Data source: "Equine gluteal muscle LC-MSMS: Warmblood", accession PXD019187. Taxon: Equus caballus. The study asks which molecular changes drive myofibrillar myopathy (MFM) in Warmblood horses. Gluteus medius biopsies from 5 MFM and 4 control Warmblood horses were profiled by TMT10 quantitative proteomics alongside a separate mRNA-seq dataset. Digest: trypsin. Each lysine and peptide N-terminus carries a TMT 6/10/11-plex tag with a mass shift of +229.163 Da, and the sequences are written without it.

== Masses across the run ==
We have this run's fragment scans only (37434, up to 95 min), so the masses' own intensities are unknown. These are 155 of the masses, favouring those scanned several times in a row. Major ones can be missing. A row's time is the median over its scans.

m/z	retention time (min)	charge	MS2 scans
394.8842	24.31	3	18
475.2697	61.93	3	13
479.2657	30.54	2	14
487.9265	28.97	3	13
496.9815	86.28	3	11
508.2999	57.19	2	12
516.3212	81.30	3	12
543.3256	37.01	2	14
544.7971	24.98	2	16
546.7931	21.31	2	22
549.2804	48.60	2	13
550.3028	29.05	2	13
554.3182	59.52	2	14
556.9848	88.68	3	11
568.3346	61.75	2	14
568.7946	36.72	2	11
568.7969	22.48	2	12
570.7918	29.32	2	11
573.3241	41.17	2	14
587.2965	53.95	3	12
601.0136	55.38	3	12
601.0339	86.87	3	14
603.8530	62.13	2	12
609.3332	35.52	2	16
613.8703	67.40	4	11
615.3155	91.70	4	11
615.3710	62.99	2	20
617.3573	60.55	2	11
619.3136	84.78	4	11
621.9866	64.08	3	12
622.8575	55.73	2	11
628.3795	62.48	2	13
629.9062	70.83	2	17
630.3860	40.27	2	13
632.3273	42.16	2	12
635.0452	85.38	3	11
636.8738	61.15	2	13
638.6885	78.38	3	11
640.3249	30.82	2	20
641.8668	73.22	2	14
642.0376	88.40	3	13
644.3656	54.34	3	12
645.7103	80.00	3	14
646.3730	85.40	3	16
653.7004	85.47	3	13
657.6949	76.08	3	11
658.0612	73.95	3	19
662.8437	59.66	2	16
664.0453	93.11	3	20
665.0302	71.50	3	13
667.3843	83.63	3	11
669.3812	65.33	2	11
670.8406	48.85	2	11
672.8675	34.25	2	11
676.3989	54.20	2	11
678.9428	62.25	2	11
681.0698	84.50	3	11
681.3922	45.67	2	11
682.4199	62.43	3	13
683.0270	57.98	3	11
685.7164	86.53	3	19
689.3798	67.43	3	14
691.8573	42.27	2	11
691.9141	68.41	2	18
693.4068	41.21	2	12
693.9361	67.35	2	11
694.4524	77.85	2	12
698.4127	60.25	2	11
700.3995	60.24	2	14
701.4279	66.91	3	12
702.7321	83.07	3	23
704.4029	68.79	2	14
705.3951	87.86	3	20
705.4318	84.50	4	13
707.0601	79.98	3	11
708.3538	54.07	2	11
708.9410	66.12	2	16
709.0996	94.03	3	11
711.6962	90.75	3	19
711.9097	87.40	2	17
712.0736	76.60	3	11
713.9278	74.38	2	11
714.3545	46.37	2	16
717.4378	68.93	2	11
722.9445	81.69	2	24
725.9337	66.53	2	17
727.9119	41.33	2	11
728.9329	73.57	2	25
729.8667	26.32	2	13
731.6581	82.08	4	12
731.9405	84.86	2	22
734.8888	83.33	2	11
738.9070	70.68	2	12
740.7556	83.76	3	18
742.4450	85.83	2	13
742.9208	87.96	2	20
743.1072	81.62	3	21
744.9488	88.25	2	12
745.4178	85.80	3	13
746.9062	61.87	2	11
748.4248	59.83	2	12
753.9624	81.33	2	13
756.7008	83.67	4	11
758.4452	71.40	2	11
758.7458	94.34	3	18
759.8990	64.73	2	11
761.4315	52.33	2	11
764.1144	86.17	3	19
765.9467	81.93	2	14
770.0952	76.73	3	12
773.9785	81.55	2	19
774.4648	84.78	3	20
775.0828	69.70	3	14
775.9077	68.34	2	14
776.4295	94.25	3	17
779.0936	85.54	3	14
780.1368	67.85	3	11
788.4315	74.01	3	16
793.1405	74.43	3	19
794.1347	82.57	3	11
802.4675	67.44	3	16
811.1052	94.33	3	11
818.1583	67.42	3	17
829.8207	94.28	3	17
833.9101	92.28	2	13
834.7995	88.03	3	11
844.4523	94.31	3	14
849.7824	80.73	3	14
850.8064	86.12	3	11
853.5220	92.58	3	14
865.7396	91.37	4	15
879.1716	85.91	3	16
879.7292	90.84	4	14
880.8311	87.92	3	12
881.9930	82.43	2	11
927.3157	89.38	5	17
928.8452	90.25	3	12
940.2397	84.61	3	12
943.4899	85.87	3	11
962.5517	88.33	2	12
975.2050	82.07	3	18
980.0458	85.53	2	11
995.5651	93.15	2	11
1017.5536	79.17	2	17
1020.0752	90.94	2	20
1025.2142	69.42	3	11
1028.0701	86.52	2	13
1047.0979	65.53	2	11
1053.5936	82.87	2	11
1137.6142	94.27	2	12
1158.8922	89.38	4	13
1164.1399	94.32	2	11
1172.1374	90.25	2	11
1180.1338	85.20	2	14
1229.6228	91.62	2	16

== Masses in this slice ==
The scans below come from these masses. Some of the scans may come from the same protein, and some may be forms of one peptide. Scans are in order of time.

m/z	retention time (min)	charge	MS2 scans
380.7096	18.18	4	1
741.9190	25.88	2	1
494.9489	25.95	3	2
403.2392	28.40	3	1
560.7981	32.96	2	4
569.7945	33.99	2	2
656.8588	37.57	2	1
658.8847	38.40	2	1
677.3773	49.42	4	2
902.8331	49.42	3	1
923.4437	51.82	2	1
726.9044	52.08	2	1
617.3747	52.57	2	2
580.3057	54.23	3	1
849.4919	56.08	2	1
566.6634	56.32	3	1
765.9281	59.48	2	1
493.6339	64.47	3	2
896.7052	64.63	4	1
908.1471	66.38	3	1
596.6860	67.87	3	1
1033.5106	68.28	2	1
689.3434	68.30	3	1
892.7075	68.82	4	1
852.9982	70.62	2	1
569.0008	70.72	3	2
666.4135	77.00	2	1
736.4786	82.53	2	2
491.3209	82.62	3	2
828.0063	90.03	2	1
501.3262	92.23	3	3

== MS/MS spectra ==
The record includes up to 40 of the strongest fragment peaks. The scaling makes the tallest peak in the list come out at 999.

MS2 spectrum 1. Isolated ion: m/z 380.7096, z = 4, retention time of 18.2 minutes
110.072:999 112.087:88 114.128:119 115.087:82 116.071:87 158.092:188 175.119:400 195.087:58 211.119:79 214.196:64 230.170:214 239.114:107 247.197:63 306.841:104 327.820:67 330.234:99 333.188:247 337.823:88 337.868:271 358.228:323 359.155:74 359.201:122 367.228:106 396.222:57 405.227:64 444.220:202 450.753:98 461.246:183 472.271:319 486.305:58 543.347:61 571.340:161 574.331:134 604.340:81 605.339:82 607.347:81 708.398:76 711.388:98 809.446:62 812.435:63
Peaks accounted for:
175.119  y(1) +R
333.188  y(3) +GT
461.246  y(4) +Q
574.331  y(5) +L
711.388  y(6) +H
812.435  y(7) +T
358.228  b(1) +Q
472.271  b(2) +N
571.340  b(3) +V
708.398  b(4) +H
809.446  b(5) +T
405.227  b(5)++
158.092  y(1)-NH3
444.220  y(4)-NH3
396.222  b(5)-H2O++
330.234  a(1)
543.347  a(3)
211.119  int HT-CO
239.114  int HT
110.072  H immonium
112.087  R-NH3 immonium
230.170  whole tag
Peptide: QNVHTHLQGTR (prob. 99%)
Protein: Spectrin repeat containing nuclear envelope protein 1 (SYNE1, F6RHE9)

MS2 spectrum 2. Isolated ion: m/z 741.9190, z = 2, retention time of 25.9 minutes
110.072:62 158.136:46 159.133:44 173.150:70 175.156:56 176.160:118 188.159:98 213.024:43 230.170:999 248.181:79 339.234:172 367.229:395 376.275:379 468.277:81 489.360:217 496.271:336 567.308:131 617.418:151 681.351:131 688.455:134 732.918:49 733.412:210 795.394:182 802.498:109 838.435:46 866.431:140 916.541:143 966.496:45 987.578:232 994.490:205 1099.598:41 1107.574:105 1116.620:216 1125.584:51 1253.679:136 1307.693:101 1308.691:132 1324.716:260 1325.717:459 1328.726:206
Peaks accounted for:
376.275  y(1) +K
489.360  y(2) +L
617.418  y(3) +Q
688.455  y(4) +A
802.498  y(5) +N
916.541  y(6) +N
987.578  y(7) +A
1116.620  y(8) +E
367.229  b(1) +H
496.271  b(2) +E
567.308  b(3) +A
681.351  b(4) +N
795.394  b(5) +N
866.431  b(6) +A
994.490  b(7) +Q
1107.574  b(8) +L
1099.598  y(8)-NH3
339.234  a(1)
468.277  a(2)
838.435  a(6)
966.496  a(7)
732.918  precursor-H2O++
733.412  precursor-NH3++
110.072  H immonium
230.170  whole tag
Peptide: HEANNAQLK (prob. 99%)
Protein: Stress-induced-phosphoprotein 1 (STIP1, F7E1X2)

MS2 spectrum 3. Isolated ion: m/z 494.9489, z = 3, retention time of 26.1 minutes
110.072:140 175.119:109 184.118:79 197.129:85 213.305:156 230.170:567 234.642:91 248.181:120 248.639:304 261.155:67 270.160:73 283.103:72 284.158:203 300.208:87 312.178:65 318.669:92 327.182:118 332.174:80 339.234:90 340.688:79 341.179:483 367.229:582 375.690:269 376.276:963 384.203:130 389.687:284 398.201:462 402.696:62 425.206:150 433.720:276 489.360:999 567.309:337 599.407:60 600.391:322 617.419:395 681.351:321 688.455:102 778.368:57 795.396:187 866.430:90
Same neutral mass as scan 2, at another charge and at about the same time. Recurring here: that scan's b(3), b(4), b(5), b(6), y(1), y(2), y(3) and y(4).
Peaks accounted for:
376.276  y(1) +K
489.360  y(2) +L
617.419  y(3) +Q
688.455  y(4) +A
367.229  b(1) +H
184.118  b(1)++
248.639  b(2)++ +E
567.309  b(3) +A
284.158  b(3)++
681.351  b(4) +N
341.179  b(4)++
795.396  b(5) +N
398.201  b(5)++
866.430  b(6) +A
433.720  b(6)++
599.407  y(3)-H2O
600.391  y(3)-NH3
332.174  b(4)-H2O++
778.368  b(5)-NH3
389.687  b(5)-NH3++
425.206  b(6)-NH3++
339.234  a(1)
110.072  H immonium
230.170  whole tag
Peptide: HEANNAQLK (prob. 99%)
Protein: Stress-induced-phosphoprotein 1 (STIP1, F7E1X2)

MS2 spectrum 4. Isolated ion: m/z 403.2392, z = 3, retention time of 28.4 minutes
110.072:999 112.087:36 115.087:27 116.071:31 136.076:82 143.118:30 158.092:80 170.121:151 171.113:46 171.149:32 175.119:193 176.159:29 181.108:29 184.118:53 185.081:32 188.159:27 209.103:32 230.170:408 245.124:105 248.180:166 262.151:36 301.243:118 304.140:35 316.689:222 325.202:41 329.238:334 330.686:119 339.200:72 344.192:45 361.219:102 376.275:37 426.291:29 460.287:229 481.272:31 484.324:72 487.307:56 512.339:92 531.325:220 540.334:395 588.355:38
Peaks accounted for:
175.119  y(1) +R
262.151  y(2) +S
361.219  y(3) +V
460.287  y(4) +V
531.325  y(5) +A
329.238  b(1) +V
426.291  b(2) +P
540.334  b(3) +N
339.200  b(4)++ +H
158.092  y(1)-NH3
245.124  y(2)-NH3
344.192  y(3)-NH3
330.686  b(4)-NH3++
301.243  a(1)
512.339  a(3)
143.118  int AV-CO
171.113  int AV
181.108  int HA-CO
209.103  int HA
110.072  H immonium
112.087  R-NH3 immonium
230.170  whole tag
Peptide: VPNHAVVSR (prob. 99%)
Protein: Transferrin (TF, F6PKE1)

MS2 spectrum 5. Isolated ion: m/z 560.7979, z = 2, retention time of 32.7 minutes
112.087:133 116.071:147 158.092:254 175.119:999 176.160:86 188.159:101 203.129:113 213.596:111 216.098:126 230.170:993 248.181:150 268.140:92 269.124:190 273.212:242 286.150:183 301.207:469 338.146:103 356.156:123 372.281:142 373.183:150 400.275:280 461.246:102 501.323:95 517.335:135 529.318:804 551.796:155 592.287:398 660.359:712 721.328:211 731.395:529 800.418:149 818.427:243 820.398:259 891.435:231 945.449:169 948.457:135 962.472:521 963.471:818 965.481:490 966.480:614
Peaks accounted for:
175.119  y(1) +R
461.246  y(4) +ASQ
592.287  y(5) +M
721.328  y(6) +E
820.398  y(7) +V
301.207  b(1) +A
400.275  b(2) +V
529.318  b(3) +E
660.359  b(4) +M
731.395  b(5) +A
818.427  b(6) +S
158.092  y(1)-NH3
286.150  y(2)-NH3
373.183  y(3)-NH3
800.418  b(6)-H2O
273.212  a(1)
372.281  a(2)
501.323  a(3)
551.796  precursor-H2O++
216.098  int SQ
112.087  R-NH3 immonium
230.170  whole tag
Peptide: AVEMASQR (prob. 99%)
Protein: Glycerol-3-phosphate phosphatase (PGP, F6ZBD7)

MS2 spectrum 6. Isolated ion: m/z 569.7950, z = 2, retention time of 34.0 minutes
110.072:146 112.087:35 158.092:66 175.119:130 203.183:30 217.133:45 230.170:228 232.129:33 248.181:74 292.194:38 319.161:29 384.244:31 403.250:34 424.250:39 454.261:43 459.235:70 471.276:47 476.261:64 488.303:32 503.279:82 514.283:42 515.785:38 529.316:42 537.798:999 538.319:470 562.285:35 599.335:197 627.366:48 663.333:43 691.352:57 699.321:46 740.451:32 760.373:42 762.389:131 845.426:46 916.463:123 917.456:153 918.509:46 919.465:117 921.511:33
Peaks accounted for:
175.119  y(1) +R
476.261  y(4) +PFG
691.352  y(6) +SQ
762.389  y(7) +A
663.333  b(4)
158.092  y(1)-NH3
459.235  y(4)-NH3
384.244  b(2)-CH4SO
471.276  b(3)-CH4SO
599.335  b(4)-CH4SO
537.798  precursor-CH4SO++
112.087  R-NH3 immonium
230.170  whole tag
Peptide: M[+15.9949]ASQPFGR (prob. 90%)
Protein: Eukaryotic elongation factor 2 kinase (EEF2K, F6T489)

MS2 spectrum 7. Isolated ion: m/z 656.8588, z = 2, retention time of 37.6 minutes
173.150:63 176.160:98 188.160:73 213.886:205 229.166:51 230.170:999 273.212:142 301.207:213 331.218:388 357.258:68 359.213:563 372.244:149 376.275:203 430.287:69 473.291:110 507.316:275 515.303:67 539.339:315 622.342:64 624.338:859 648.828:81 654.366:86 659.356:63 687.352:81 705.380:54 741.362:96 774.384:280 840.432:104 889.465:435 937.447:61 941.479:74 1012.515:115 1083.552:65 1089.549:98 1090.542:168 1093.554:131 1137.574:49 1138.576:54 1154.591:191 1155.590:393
Peaks accounted for:
376.275  y(1) +K
539.339  y(2) +Y
654.366  y(3) +D
840.432  y(5) +GE
941.479  y(6) +T
1012.515  y(7) +A
301.207  b(1) +A
372.244  b(2) +A
473.291  b(3) +T
659.356  b(5) +GE
774.384  b(6) +D
937.447  b(7) +Y
273.212  a(1)
230.170  whole tag
Peptide: AATGEDYK (prob. 99%)
Protein: Tryptophan--tRNA ligase, cytoplasmic (WARS1, A0A9L0R368)

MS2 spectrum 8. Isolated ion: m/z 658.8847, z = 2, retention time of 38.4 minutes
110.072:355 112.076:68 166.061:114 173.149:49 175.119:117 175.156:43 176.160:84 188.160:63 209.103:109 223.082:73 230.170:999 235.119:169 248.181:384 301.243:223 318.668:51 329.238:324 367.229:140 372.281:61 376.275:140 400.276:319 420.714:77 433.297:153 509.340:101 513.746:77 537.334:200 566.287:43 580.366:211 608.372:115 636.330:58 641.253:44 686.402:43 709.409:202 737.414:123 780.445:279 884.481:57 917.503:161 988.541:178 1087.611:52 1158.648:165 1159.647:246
Peaks accounted for:
376.275  y(1) +K
433.297  y(2) +G
580.366  y(3) +F
709.409  y(4) +E
780.445  y(5) +A
917.503  y(6) +H
988.541  y(7) +A
329.238  b(1) +V
400.276  b(2) +A
537.334  b(3) +H
608.372  b(4) +A
737.414  b(5) +E
884.481  b(6) +F
301.243  a(1)
372.281  a(2)
509.340  a(3)
209.103  int AH
110.072  H immonium
230.170  whole tag
Peptide: VAHAEFGK (prob. 99%)
Protein: Trans-1,2-dihydrobenzene-1,2-diol dehydrogenase (DHDH, A0A5F5PQ51)

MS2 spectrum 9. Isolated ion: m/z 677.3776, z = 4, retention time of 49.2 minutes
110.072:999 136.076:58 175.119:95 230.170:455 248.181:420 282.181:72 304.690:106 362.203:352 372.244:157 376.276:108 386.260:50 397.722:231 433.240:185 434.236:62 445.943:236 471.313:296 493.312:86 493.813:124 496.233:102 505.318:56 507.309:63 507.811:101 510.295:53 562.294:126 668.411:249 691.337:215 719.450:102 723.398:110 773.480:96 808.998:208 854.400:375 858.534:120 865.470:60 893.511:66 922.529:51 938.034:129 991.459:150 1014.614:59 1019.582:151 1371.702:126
Peaks accounted for:
175.119  y(1) +R
434.236  y(4) +ATS
562.294  y(5) +Q
691.337  y(6) +E
854.400  y(7) +Y
991.459  y(8) +H
496.233  y(8)++
1371.702  y(12)
372.244  b(2) +AA
471.313  b(3) +V
304.690  b(4)++ +H
723.398  b(5) +D
362.203  b(5)++
397.722  b(6)++ +A
865.470  b(7) +A
433.240  b(7)++
668.411  b(9)++ +LK
445.943  b(9)+++
773.480  b(11)++ +PL
808.998  b(12)++ +A
858.534  b(13)++ +V
282.181  int PLA
110.072  H immonium
136.076  Y immonium
230.170  whole tag
Peptide: AAVHDAALKPLAVHYEQATSR (prob. 99%)
Protein: Carbonic anhydrase (CA2, F6YS25)

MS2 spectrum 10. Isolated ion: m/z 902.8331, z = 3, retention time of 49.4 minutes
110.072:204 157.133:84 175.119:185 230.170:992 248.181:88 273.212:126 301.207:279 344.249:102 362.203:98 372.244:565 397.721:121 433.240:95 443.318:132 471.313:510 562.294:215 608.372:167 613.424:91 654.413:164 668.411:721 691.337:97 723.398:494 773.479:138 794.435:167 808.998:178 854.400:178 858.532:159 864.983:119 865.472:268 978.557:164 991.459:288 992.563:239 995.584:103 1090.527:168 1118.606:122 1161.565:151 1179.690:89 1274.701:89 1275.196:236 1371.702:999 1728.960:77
Same neutral mass as scan 9, at another charge and at about the same time. The peaks in common include that scan's b(12)++, b(13)++, y(1), y(5), y(6), y(7), y(8) and y(12).
Peaks accounted for:
175.119  y(1) +R
562.294  y(5)
691.337  y(6) +E
854.400  y(7) +Y
991.459  y(8) +H
1090.527  y(9) +V
1161.565  y(10) +A
1371.702  y(12) +PL
1728.960  y(13) +K
864.983  y(13)++
992.563  y(16)++ +AAL
1118.606  y(18)++ +HD
301.207  b(1) +A
372.244  b(2) +A
471.313  b(3) +V
608.372  b(4) +H
723.398  b(5) +D
362.203  b(5)++
794.435  b(6) +A
397.721  b(6)++
865.472  b(7) +A
433.240  b(7)++
978.557  b(8) +L
668.411  b(9)++ +K
773.479  b(11)++ +PL
808.998  b(12)++ +A
858.532  b(13)++ +V
273.212  a(1)
344.249  a(2)
443.318  a(3)
613.424  int AALK
110.072  H immonium
230.170  whole tag
Peptide: AAVHDAALKPLAVHYEQATSR (prob. 99%)
Protein: Carbonic anhydrase (CA2, F6YS25)

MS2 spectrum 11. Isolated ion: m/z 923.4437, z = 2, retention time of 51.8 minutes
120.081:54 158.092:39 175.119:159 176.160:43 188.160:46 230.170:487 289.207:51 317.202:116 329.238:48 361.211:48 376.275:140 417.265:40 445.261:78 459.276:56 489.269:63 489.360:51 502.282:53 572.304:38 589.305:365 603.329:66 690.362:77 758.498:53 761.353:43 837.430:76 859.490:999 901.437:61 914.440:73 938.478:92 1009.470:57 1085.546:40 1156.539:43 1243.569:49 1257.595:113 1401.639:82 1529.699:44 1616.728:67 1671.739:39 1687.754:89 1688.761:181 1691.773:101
Peaks accounted for:
175.119  y(1) +R
589.305  y(5)
761.353  y(7) +GD
1009.470  y(9) +TF
1156.539  y(10) +F
1243.569  y(11) +S
1401.639  y(13) +GT
1529.699  y(14) +Q
317.202  b(1) +S
445.261  b(2) +Q
502.282  b(3) +G
603.329  b(4) +T
690.362  b(5) +S
837.430  b(6) +F
938.478  b(7) +T
1085.546  b(8) +F
1257.595  b(10) +GD
158.092  y(1)-NH3
289.207  a(1)
417.265  a(2)
914.440  precursor-H2O++
120.081  F immonium
230.170  whole tag
Peptide: SQGTSFTFGDTNQAR (prob. 99%)
Protein: NAD(P)(+)--arginine ADP-ribosyltransferase (ART3, A0A3Q2HBN1)

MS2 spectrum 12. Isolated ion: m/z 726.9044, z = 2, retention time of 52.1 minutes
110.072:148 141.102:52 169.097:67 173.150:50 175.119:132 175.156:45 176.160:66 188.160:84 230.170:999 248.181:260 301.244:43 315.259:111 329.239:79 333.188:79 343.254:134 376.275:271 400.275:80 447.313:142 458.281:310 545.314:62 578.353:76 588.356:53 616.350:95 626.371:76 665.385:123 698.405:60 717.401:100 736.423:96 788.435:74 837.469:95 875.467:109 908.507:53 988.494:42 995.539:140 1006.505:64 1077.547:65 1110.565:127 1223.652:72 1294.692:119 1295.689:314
Peaks accounted for:
376.275  y(1) +K
447.313  y(2) +A
578.353  y(3) +M
665.385  y(4) +S
736.423  y(5) +A
837.469  y(6) +T
908.507  y(7) +A
995.539  y(8) +S
1110.565  y(9) +D
343.254  b(1) +L
458.281  b(2) +D
545.314  b(3) +S
616.350  b(4) +A
717.401  b(5) +T
788.435  b(6) +A
875.467  b(7) +S
1006.505  b(8) +M
1077.547  b(9) +A
988.494  b(8)-H2O
315.259  a(1)
588.356  a(4)
230.170  whole tag
Peptide: LDSATASMAK (prob. 99%)
Protein: Long-chain specific acyl-CoA dehydrogenase, mitochondrial (ACADL, A0A9L0QWV0)

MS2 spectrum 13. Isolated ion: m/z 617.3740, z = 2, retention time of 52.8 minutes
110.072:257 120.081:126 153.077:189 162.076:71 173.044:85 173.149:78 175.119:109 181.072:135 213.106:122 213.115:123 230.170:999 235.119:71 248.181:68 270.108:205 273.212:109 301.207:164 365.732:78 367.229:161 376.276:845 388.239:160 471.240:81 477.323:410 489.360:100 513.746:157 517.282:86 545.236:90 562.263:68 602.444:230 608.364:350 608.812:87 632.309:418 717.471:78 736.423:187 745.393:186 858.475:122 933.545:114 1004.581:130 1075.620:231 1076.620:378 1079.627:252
Peaks accounted for:
376.276  y(1) +K
489.360  y(2) +L
602.444  y(3) +L
717.471  y(4) +D
933.545  y(6) +SE
301.207  b(1) +A
388.239  b(2) +S
517.282  b(3) +E
632.309  b(4) +D
745.393  b(5) +L
858.475  b(6) +L
273.212  a(1)
471.240  int EDLL
230.170  whole tag
Peptide: ASEDLLK (prob. 99%)
Protein: Nucleoside diphosphate kinase (NME2, A0A9L0SKQ6)

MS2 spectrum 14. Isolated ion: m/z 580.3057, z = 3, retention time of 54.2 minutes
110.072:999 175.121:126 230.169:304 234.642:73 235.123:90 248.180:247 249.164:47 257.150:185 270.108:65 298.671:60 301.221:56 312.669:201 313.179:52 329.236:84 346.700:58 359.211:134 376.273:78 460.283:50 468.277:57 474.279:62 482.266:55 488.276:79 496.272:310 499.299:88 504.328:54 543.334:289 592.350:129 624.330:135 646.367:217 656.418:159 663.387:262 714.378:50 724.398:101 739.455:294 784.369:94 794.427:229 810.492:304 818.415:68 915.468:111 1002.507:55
Peaks accounted for:
175.121  y(1) +R
499.299  y(4) +PNL
646.367  y(5) +F
818.415  y(7) +GD
915.468  y(8) +P
1002.507  y(9) +S
359.211  b(1) +E
496.272  b(2) +H
624.330  b(3) +Q
312.669  b(3)++
468.277  a(2)
270.108  int PGD
110.072  H immonium
230.169  whole tag
Peptide: EHQISPGDFPNLR (prob. 99%)
Protein: EH domain-containing protein 1 (EHD1, F6U2W9)

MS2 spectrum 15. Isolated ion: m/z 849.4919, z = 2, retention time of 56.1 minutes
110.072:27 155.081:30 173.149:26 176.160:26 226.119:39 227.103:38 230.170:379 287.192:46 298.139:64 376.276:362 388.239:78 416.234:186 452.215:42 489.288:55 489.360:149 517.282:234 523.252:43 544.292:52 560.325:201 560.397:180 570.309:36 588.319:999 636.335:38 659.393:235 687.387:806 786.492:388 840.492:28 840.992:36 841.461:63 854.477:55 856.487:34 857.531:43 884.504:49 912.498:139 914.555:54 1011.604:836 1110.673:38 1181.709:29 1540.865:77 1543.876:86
Peaks accounted for:
376.276  y(1) +K
489.360  y(2) +L
560.397  y(3) +A
786.492  y(5) +PE
857.531  y(6) +A
914.555  y(7) +G
1011.604  y(8) +P
1110.673  y(9) +V
1181.709  y(10) +A
287.192  b(1) +G
416.234  b(2) +E
517.282  b(3) +T
588.319  b(4) +A
687.387  b(5) +V
841.461  b(7) +PG
912.498  b(8) +A
570.309  b(4)-H2O
388.239  a(2)
489.288  a(3)
560.325  a(4)
659.393  a(5)
884.504  a(8)
840.492  precursor-H2O++
155.081  int PG
226.119  int PGA
227.103  int PE
298.139  int APE
452.215  int PGAPE
523.252  int PGAPEA
230.170  whole tag
840.992  precursor-H2O++ iso1
Peptide: GETAVPGAPEALK (prob. 99%)
Protein: Glycerol-3-phosphate phosphatase (PGP, F6ZBD7)

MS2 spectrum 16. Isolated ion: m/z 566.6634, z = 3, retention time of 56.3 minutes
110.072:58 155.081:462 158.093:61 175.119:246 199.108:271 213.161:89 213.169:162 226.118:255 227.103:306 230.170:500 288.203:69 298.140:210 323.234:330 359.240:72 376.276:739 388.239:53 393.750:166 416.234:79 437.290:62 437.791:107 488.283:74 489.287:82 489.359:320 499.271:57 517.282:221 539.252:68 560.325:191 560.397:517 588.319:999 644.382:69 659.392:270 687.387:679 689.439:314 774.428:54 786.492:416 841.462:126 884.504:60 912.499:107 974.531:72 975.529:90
Same neutral mass as scan 15, in a different charge state and at about the same time. The peaks in common include scan 15's b(4), b(5), b(7), b(8), y(1), y(2), y(3) and y(5).
Peaks accounted for:
376.276  y(1) +K
489.359  y(2) +L
560.397  y(3) +A
689.439  y(4) +E
786.492  y(5) +P
393.750  y(5)++
416.234  b(2) +GE
517.282  b(3) +T
588.319  b(4) +A
687.387  b(5) +V
841.462  b(7) +PG
912.499  b(8) +A
499.271  b(3)-H2O
388.239  a(2)
489.287  a(3)
560.325  a(4)
659.392  a(5)
884.504  a(8)
155.081  int PG
199.108  int PE-CO
226.118  int PGA
227.103  int PE
298.140  int APE
230.170  whole tag
Peptide: GETAVPGAPEALK (prob. 99%)
Protein: Glycerol-3-phosphate phosphatase (PGP, F6ZBD7)

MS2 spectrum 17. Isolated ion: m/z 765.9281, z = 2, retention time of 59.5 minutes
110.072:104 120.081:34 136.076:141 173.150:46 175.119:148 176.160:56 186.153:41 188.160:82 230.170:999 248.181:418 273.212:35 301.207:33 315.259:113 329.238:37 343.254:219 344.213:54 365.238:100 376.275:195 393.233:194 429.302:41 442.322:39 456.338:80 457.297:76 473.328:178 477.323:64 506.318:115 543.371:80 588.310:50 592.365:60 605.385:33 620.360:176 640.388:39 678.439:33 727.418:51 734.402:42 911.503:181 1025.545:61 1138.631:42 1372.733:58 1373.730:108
Peaks accounted for:
376.275  y(1) +K
477.323  y(2) +T
640.388  y(3) +Y
727.418  y(4) +S
911.503  y(6) +PS
1025.545  y(7) +N
1138.631  y(8) +L
393.233  b(1) +Y
506.318  b(2) +L
620.360  b(3) +N
365.238  a(1)
592.365  a(3)
136.076  Y immonium
230.170  whole tag
Peptide: YLNPSSYTK (prob. 99%)
Protein: Cullin-2 (CUL2, A0A9L0TEB6)

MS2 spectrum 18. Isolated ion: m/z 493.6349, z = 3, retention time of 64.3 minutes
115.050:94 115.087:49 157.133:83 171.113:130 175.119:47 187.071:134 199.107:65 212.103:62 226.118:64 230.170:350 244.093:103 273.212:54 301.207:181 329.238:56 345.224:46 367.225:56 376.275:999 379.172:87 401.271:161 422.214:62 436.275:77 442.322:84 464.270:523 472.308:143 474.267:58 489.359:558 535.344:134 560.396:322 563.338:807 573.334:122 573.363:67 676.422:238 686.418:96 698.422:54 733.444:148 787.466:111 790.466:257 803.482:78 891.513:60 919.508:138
Peaks accounted for:
376.275  y(1) +K
489.359  y(2) +L
560.396  y(3) +A
345.224  y(4)++ +E
803.482  y(6) +GG
301.207  b(1) +A
464.270  b(2) +Y
563.338  b(3) +V
676.422  b(4) +L
733.444  b(5) +G
790.466  b(6) +G
919.508  b(7) +E
273.212  a(1)
436.275  a(2)
535.344  a(3)
891.513  a(7)
115.050  int GG
171.113  int LG
187.071  int GE
244.093  int GGE
230.170  whole tag
Peptide: AYVLGGEALK (prob. 99%)
Protein: Glycerol-3-phosphate phosphatase (PGP, F6ZBD7)

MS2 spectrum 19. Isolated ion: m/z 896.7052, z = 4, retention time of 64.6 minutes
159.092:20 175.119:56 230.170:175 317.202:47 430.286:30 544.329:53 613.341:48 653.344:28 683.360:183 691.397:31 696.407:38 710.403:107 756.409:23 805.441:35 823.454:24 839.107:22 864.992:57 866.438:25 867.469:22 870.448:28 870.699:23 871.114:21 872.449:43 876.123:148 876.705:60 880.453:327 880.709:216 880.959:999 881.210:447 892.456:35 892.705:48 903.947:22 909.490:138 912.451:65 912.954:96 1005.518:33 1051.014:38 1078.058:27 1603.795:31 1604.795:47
Peaks accounted for:
175.119  y(1) +R
613.341  y(5)
909.490  y(8) +PAQ
683.360  y(11)++ +NWR
912.451  y(15)++
317.202  b(1) +S
430.286  b(2) +L
544.329  b(3) +N
691.397  b(4) +F
805.441  b(5) +N
1005.518  b(7) +AE
710.403  b(9)++ +GK
823.454  b(11)++ +PE
880.959  b(12)++ +D
892.456  b(19)+++
880.453  y(15)-CH4SO++
903.947  y(15)-NH3++
872.449  b(12)-NH3++
880.709  precursor-CH4SO++++
159.092  W immonium
230.170  whole tag
912.954  y(15)++ iso1
Peptide: SLNFNAEGKPEDPM[+15.9949]VDNWRPAQPLNNR (prob. 99%)
Protein: Carbonic anhydrase (CA2, F6YS25)

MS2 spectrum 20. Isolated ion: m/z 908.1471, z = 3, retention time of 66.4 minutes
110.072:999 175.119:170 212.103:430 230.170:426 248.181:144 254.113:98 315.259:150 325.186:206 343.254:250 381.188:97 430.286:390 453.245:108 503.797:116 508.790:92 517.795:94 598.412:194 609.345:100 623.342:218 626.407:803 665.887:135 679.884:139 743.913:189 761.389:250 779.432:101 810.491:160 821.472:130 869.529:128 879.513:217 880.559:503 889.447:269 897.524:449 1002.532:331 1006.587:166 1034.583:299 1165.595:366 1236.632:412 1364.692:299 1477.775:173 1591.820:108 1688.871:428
Peaks accounted for:
175.119  y(1) +R
761.389  y(7)
889.447  y(8) +Q
1002.532  y(9) +L
1165.595  y(10) +Y
1236.632  y(11) +A
1364.692  y(12) +Q
1477.775  y(13) +L
1591.820  y(14) +N
1688.871  y(15) +P
343.254  b(1) +L
430.286  b(2) +S
626.407  b(4) +PV
810.491  b(6) +PS
897.524  b(7) +S
1034.583  b(8) +H
517.795  b(8)++
623.342  b(10)++ +PN
679.884  b(11)++ +L
743.913  b(12)++ +Q
779.432  b(13)++ +A
879.513  b(7)-H2O
508.790  b(8)-H2O++
315.259  a(1)
598.412  a(4)
869.529  a(7)
1006.587  a(8)
212.103  int PN
325.186  int PNL
453.245  int PNLQ
110.072  H immonium
230.170  whole tag
Peptide: LSPVPSSHPNLQAYLQGNTQVSR (prob. 99%)
Protein: Prune exopolyphosphatase 1 (PRUNE1, F7D785)

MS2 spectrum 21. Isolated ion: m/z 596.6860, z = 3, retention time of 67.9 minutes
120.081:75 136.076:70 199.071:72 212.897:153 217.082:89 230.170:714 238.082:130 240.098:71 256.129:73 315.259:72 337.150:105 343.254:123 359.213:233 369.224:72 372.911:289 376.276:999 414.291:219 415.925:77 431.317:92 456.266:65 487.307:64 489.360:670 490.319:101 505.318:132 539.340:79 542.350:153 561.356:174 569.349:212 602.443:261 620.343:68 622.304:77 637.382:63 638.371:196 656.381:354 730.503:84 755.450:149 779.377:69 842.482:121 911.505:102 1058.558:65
Peaks accounted for:
376.276  y(1) +K
489.360  y(2) +L
602.443  y(3) +L
730.503  y(4) +Q
359.213  b(1) +E
456.266  b(2) +P
569.349  b(3) +I
656.381  b(4) +S
755.450  b(5) +V
842.482  b(6) +S
1058.558  b(8) +SE
638.371  b(4)-H2O
911.505  b(7)-H2O
199.071  int SE-H2O
217.082  int SE
230.170  whole tag
Peptide: EPISVSSEQLLK (prob. 99%)
Protein: Carbonic anhydrase (CA2, F6YS25)

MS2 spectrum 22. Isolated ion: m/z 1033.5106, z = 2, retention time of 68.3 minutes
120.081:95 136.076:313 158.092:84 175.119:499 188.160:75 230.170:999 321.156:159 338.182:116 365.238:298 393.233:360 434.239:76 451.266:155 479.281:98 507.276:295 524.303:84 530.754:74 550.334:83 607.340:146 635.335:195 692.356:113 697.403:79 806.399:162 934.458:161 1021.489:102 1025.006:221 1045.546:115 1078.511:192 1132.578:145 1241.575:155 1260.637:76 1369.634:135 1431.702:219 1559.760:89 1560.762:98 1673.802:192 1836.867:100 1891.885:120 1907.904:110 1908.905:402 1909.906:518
Peaks accounted for:
175.119  y(1) +R
338.182  y(2) +Y
451.266  y(3) +L
550.334  y(4) +V
697.403  y(5) +F
1045.546  y(8) +GYQ
1132.578  y(9) +S
1260.637  y(10) +Q
1431.702  y(12) +GN
1559.760  y(13) +Q
1673.802  y(14) +N
393.233  b(1) +Y
507.276  b(2) +N
635.335  b(3) +Q
692.356  b(4) +G
806.399  b(5) +N
934.458  b(6) +Q
1021.489  b(7) +S
1078.511  b(8) +G
1241.575  b(9) +Y
1369.634  b(10) +Q
158.092  y(1)-NH3
321.156  y(2)-NH3
434.239  y(3)-NH3
365.238  a(1)
479.281  a(2)
607.340  a(3)
1025.006  precursor-NH3++
120.081  F immonium
136.076  Y immonium
230.170  whole tag
1560.762  y(13) iso1
Peptide: YNQGNQSGYQFVLYR (prob. 99%)
Protein: Thiol proteinase inhibitor (KNG1, A0A5F5PUE2)

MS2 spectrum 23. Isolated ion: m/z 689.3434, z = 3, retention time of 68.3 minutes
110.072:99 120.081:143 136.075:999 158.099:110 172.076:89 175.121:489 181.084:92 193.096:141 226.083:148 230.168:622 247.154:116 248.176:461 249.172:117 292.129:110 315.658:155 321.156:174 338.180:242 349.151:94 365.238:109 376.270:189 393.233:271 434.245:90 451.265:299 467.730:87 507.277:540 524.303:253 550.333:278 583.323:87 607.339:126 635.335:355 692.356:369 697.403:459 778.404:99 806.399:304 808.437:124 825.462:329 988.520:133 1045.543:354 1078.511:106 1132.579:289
Same neutral mass as scan 22, at another charge and at about the same time. Recurring here: scan 22's b(8), y(1), y(2), y(3), y(4), y(5), y(8) and y(9).
Peaks accounted for:
175.121  y(1) +R
338.180  y(2) +Y
451.265  y(3) +L
550.333  y(4) +V
697.403  y(5) +F
825.462  y(6) +Q
988.520  y(7) +Y
1045.543  y(8) +G
1132.579  y(9) +S
393.233  b(1) +Y
507.277  b(2) +N
635.335  b(3) +Q
692.356  b(4) +G
806.399  b(5) +N
1078.511  b(8) +QSG
321.156  y(2)-NH3
808.437  y(6)-NH3
365.238  a(1)
607.339  a(3)
778.404  a(5)
292.129  int YQ
349.151  int GYQ
120.081  F immonium
136.075  Y immonium
230.168  whole tag
Peptide: YNQGNQSGYQFVLYR (prob. 99%)
Protein: Thiol proteinase inhibitor (KNG1, A0A5F5PUE2)

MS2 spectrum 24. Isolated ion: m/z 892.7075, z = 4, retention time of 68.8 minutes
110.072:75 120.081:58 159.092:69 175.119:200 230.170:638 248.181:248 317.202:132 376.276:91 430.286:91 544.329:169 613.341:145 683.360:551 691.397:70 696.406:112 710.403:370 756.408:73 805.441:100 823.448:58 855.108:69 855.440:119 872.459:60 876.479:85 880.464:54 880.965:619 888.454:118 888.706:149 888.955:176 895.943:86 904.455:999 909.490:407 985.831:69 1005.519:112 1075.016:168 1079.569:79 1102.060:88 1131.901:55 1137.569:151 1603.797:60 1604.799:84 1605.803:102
Against scan 19, the neutral mass is about 15.99 Da lighter. Shared peaks include that scan's b(7), b(9)++, b(11)++, b(12)++, y(1), y(5), y(8) and y(11)++. Shifted by that mass, divided by the ion's charge: that scan's y(15)++ to 904.455.
Peaks accounted for:
175.119  y(1) +R
613.341  y(5)
909.490  y(8) +PAQ
683.360  y(11)++ +NWR
904.455  y(15)++
1075.016  y(18)++ +PED
855.108  y(20)+++ +GK
317.202  b(1) +S
430.286  b(2) +L
544.329  b(3) +N
691.397  b(4) +F
805.441  b(5) +N
876.479  b(6) +A
1005.519  b(7) +E
710.403  b(9)++ +GK
823.448  b(11)++ +PE
880.965  b(12)++ +D
1102.060  b(16)++
985.831  b(22)+++
1131.901  b(26)+++
895.943  y(15)-NH3++
872.459  b(12)-NH3++
888.454  precursor-NH3++++
120.081  F immonium
159.092  W immonium
230.170  whole tag
855.440  y(20)+++ iso1
888.706  precursor-NH3++++ iso1
888.955  precursor-NH3++++ iso2
Peptide: SLNFNAEGKPEDPMVDNWRPAQPLNNR (prob. 99%)
Protein: Carbonic anhydrase (CA2, F6YS25)

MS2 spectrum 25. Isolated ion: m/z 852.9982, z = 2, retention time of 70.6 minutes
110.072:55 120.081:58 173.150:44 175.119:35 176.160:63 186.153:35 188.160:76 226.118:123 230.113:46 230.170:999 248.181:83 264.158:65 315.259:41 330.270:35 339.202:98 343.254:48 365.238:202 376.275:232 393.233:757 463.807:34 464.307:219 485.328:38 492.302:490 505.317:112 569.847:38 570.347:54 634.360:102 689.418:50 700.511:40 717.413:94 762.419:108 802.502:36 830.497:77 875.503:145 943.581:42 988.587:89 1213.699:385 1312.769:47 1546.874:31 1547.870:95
Peaks accounted for:
376.275  y(1) +K
505.317  y(2) +E
634.360  y(3) +E
762.419  y(4) +Q
875.503  y(5) +L
988.587  y(6) +L
1213.699  y(8) +PQ
1312.769  y(9) +V
393.233  b(1) +Y
492.302  b(2) +V
717.413  b(4) +PQ
830.497  b(5) +L
943.581  b(6) +L
365.238  a(1)
464.307  a(2)
689.418  a(4)
802.502  a(5)
226.118  int PQ
339.202  int PQL
230.170  whole tag
Peptide: YVPQLLQEEK (prob. 99%)
Protein: NAD(P)(+)--arginine ADP-ribosyltransferase (ART3, A0A3Q2HBN1)

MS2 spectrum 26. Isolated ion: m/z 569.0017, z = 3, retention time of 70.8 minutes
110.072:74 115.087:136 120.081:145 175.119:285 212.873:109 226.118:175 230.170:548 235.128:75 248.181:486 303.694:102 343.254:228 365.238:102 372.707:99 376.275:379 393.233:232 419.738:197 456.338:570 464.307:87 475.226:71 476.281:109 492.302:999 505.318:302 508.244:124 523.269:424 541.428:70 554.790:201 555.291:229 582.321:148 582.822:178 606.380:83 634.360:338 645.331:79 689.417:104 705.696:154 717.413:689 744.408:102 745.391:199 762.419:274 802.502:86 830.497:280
The same neutral mass as scan 25, at another charge and at about the same time. Recurring here: that scan's b(1), b(2), b(4), b(5), y(1), y(2), y(3) and y(4).
Peaks accounted for:
376.275  y(1) +K
505.318  y(2) +E
634.360  y(3) +E
762.419  y(4) +Q
393.233  b(1) +Y
492.302  b(2) +V
717.413  b(4) +PQ
830.497  b(5) +L
744.408  y(4)-H2O
745.391  y(4)-NH3
372.707  y(4)-H2O++
365.238  a(1)
464.307  a(2)
689.417  a(4)
802.502  a(5)
226.118  int PQ
230.170  whole tag
Peptide: YVPQLLQEEK (prob. 99%)
Protein: NAD(P)(+)--arginine ADP-ribosyltransferase (ART3, A0A3Q2HBN1)

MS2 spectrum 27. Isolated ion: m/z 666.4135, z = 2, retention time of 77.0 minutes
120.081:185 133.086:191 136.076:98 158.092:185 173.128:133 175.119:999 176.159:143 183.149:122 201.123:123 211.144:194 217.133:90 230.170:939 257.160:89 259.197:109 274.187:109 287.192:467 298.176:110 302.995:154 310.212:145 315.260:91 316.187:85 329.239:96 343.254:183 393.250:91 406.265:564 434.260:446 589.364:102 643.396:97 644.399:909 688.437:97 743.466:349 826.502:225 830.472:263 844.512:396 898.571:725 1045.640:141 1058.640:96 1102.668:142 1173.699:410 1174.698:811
Peaks accounted for:
175.119  y(1) +R
274.187  y(2) +V
589.364  y(5) +TIT
688.437  y(6) +V
898.571  y(8) +PL
1045.640  y(9) +F
287.192  b(1) +G
434.260  b(2) +F
644.399  b(4) +PL
743.466  b(5) +V
844.512  b(6) +T
1058.640  b(8) +IT
158.092  y(1)-NH3
257.160  y(2)-NH3
826.502  b(6)-H2O
259.197  a(1)
406.265  a(2)
173.128  int VT-CO
183.149  int PL-CO
201.123  int VT
211.144  int PL
298.176  int TIT-H2O
310.212  int PLV
316.187  int TIT
120.081  F immonium
230.170  whole tag
Peptide: GFPLVTITVR (prob. 99%)
Protein: Endoplasmic reticulum aminopeptidase 1 (ERAP1, A0A9L0QXU6)

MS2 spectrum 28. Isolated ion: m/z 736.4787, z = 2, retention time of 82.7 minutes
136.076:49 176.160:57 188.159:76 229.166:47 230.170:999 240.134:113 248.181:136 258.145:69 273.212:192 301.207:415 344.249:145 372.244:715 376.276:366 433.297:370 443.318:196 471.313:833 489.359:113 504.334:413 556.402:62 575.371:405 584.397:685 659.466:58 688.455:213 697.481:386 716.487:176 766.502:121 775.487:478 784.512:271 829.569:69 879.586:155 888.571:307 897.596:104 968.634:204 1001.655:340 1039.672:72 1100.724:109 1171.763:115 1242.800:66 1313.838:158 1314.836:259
Peaks accounted for:
376.276  y(1) +K
433.297  y(2) +G
504.334  y(3) +A
575.371  y(4) +A
688.455  y(5) +L
775.487  y(6) +S
888.571  y(7) +L
1001.655  y(8) +L
1100.724  y(9) +V
1171.763  y(10) +A
301.207  b(1) +A
372.244  b(2) +A
471.313  b(3) +V
584.397  b(4) +L
697.481  b(5) +L
784.512  b(6) +S
897.596  b(7) +L
968.634  b(8) +A
1039.672  b(9) +A
766.502  b(6)-H2O
879.586  b(7)-H2O
273.212  a(1)
344.249  a(2)
443.318  a(3)
556.402  a(4)
230.170  whole tag
Peptide: AAVLLSLAAGK (prob. 99%)
Protein: Trans-1,2-dihydrobenzene-1,2-diol dehydrogenase (DHDH, A0A5F5PQ51)

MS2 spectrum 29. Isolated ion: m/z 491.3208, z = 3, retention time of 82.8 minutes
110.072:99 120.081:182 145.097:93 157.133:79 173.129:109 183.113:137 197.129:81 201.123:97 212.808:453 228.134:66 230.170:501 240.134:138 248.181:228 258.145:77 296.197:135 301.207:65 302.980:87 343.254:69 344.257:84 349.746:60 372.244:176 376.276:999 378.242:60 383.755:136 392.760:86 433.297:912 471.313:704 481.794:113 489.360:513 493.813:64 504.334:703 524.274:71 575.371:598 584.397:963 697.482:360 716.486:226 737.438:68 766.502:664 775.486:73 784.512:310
The same neutral mass as scan 28, at another charge and at about the same time. Shared peaks include that scan's b(4), b(5), b(6), y(1), y(2), y(3), y(4) and y(6).
Peaks accounted for:
376.276  y(1) +K
433.297  y(2) +G
504.334  y(3) +A
575.371  y(4) +A
775.486  y(6) +SL
301.207  b(1) +A
372.244  b(2) +A
471.313  b(3) +V
584.397  b(4) +L
697.482  b(5) +L
784.512  b(6) +S
766.502  b(6)-H2O
173.129  int LS-CO
183.113  int LS-H2O
201.123  int LS
230.170  whole tag
Peptide: AAVLLSLAAGK (prob. 99%)
Protein: Trans-1,2-dihydrobenzene-1,2-diol dehydrogenase (DHDH, A0A5F5PQ51)

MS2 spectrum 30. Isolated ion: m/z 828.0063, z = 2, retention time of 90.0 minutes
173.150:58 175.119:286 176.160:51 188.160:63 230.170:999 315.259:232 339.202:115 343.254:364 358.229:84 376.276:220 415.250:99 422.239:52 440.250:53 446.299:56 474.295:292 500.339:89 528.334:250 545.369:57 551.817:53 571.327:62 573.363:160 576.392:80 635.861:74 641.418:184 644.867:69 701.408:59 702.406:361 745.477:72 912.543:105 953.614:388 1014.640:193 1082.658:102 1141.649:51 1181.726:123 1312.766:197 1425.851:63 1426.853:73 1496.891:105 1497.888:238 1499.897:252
Peaks accounted for:
175.119  y(1) +R
953.614  y(8)
1082.658  y(9) +E
1181.726  y(10) +V
1312.766  y(11) +M
343.254  b(1) +L
474.295  b(2) +M
573.363  b(3) +V
702.406  b(4) +E
912.543  b(6) +PL
1141.649  b(8) +QT
315.259  a(1)
446.299  a(2)
545.369  a(3)
339.202  int PLQ
440.250  int PLQT
230.170  whole tag
Peptide: LMVEPLQTILIR (prob. 99%)
Protein: Cullin-2 (CUL2, A0A9L0TEB6)
Probably mixed in: QGLLPVLESLK, 2+, precursor 828.02. Ions: y(1) 376.276, b(2) 415.250, b(3) 528.334, y(3) 576.392, b(4) 641.418, y(7) 1014.640

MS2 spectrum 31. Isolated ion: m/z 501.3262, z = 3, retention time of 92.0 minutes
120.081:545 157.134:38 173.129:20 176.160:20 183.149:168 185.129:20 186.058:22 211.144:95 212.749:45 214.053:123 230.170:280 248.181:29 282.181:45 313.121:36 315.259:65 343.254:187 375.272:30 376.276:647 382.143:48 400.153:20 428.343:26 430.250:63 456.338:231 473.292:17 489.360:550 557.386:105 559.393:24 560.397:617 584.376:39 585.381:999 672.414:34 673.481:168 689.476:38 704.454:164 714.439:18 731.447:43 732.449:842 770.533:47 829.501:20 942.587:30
Peaks accounted for:
376.276  y(1) +K
489.360  y(2) +L
560.397  y(3) +A
673.481  y(4) +L
770.533  y(5) +P
343.254  b(1) +L
456.338  b(2) +L
585.381  b(3) +E
732.449  b(4) +F
829.501  b(5) +P
942.587  b(6) +L
714.439  b(4)-H2O
315.259  a(1)
428.343  a(2)
557.386  a(3)
704.454  a(4)
157.134  int LA-CO
183.149  int PL-CO
185.129  int LA
211.144  int PL
282.181  int PLA
120.081  F immonium
230.170  whole tag
Peptide: LLEFPLALK (prob. 99%)
Protein: Stress-induced-phosphoprotein 1 (STIP1, F7E1X2)

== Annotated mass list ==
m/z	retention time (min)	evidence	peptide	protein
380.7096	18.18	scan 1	QNVHTHLQGTR	SYNE1
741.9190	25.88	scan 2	HEANNAQLK	STIP1
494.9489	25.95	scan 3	HEANNAQLK	STIP1
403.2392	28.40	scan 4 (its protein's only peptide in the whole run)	VPNHAVVSR	Transferrin (F6PKE1) (rests on one peptide)
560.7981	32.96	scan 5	AVEMASQR	PGP
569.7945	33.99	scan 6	M[+15.9949]ASQPFGR	EEF2K
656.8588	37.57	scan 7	AATGEDYK	WARS1
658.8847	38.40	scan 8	VAHAEFGK	DHDH
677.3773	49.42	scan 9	AAVHDAALKPLAVHYEQATSR	CA2
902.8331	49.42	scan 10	AAVHDAALKPLAVHYEQATSR	CA2
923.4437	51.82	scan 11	SQGTSFTFGDTNQAR	ART3
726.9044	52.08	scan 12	LDSATASMAK	ACADL
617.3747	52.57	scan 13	ASEDLLK	NME2
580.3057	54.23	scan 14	EHQISPGDFPNLR	EHD1
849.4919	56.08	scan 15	GETAVPGAPEALK	PGP
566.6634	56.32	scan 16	GETAVPGAPEALK	PGP
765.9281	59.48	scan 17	YLNPSSYTK	CUL2
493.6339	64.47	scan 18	AYVLGGEALK	PGP
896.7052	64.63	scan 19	SLNFNAEGKPEDPM[+15.9949]VDNWRPAQPLNNR	CA2
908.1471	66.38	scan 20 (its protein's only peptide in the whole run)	LSPVPSSHPNLQAYLQGNTQVSR	PRUNE1 (rests on one peptide)
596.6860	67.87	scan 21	EPISVSSEQLLK	CA2
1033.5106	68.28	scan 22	YNQGNQSGYQFVLYR	KNG1
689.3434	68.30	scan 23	YNQGNQSGYQFVLYR	KNG1
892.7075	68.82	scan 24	SLNFNAEGKPEDPMVDNWRPAQPLNNR	CA2
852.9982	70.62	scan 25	YVPQLLQEEK	ART3
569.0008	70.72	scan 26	YVPQLLQEEK	ART3
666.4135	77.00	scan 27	GFPLVTITVR	ERAP1
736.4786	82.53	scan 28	AAVLLSLAAGK	DHDH
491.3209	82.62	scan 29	AAVLLSLAAGK	DHDH
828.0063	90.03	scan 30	LMVEPLQTILIR	CUL2
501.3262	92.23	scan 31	LLEFPLALK	STIP1

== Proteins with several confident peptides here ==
- Scans 2, 3 and 31: 2 peptides of Stress-induced-phosphoprotein 1 (STIP1, F7E1X2). These scans cover residues 101-109 and 407-415 of its 543 residues.
- Scans 5, 15, 16 and 18: 3 peptides of Glycerol-3-phosphate phosphatase (PGP, F6ZBD7). These scans cover residues 42-54, 121-130 and 221-228 of its 468 residues.
- Scans 8, 28 and 29: 2 peptides of Trans-1,2-dihydrobenzene-1,2-diol dehydrogenase (DHDH, A0A5F5PQ51). These scans cover residues 81-91 and 149-156 of its 242 residues.
- Scans 9, 10, 19, 21 and 24: 3 peptides of Carbonic anhydrase (CA2, F6YS25). These scans cover residues 126-146, 302-313 and 316-342 of its 349 residues.
- Scans 11, 25 and 26: 2 peptides of NAD(P)(+)--arginine ADP-ribosyltransferase (ART3, A0A3Q2HBN1). These scans cover residues 55-64 and 169-183 of its 399 residues.
- Scans 17 and 30: 2 peptides of Cullin-2 (CUL2, A0A9L0TEB6). These scans cover residues 175-186 and 278-286 of its 770 residues.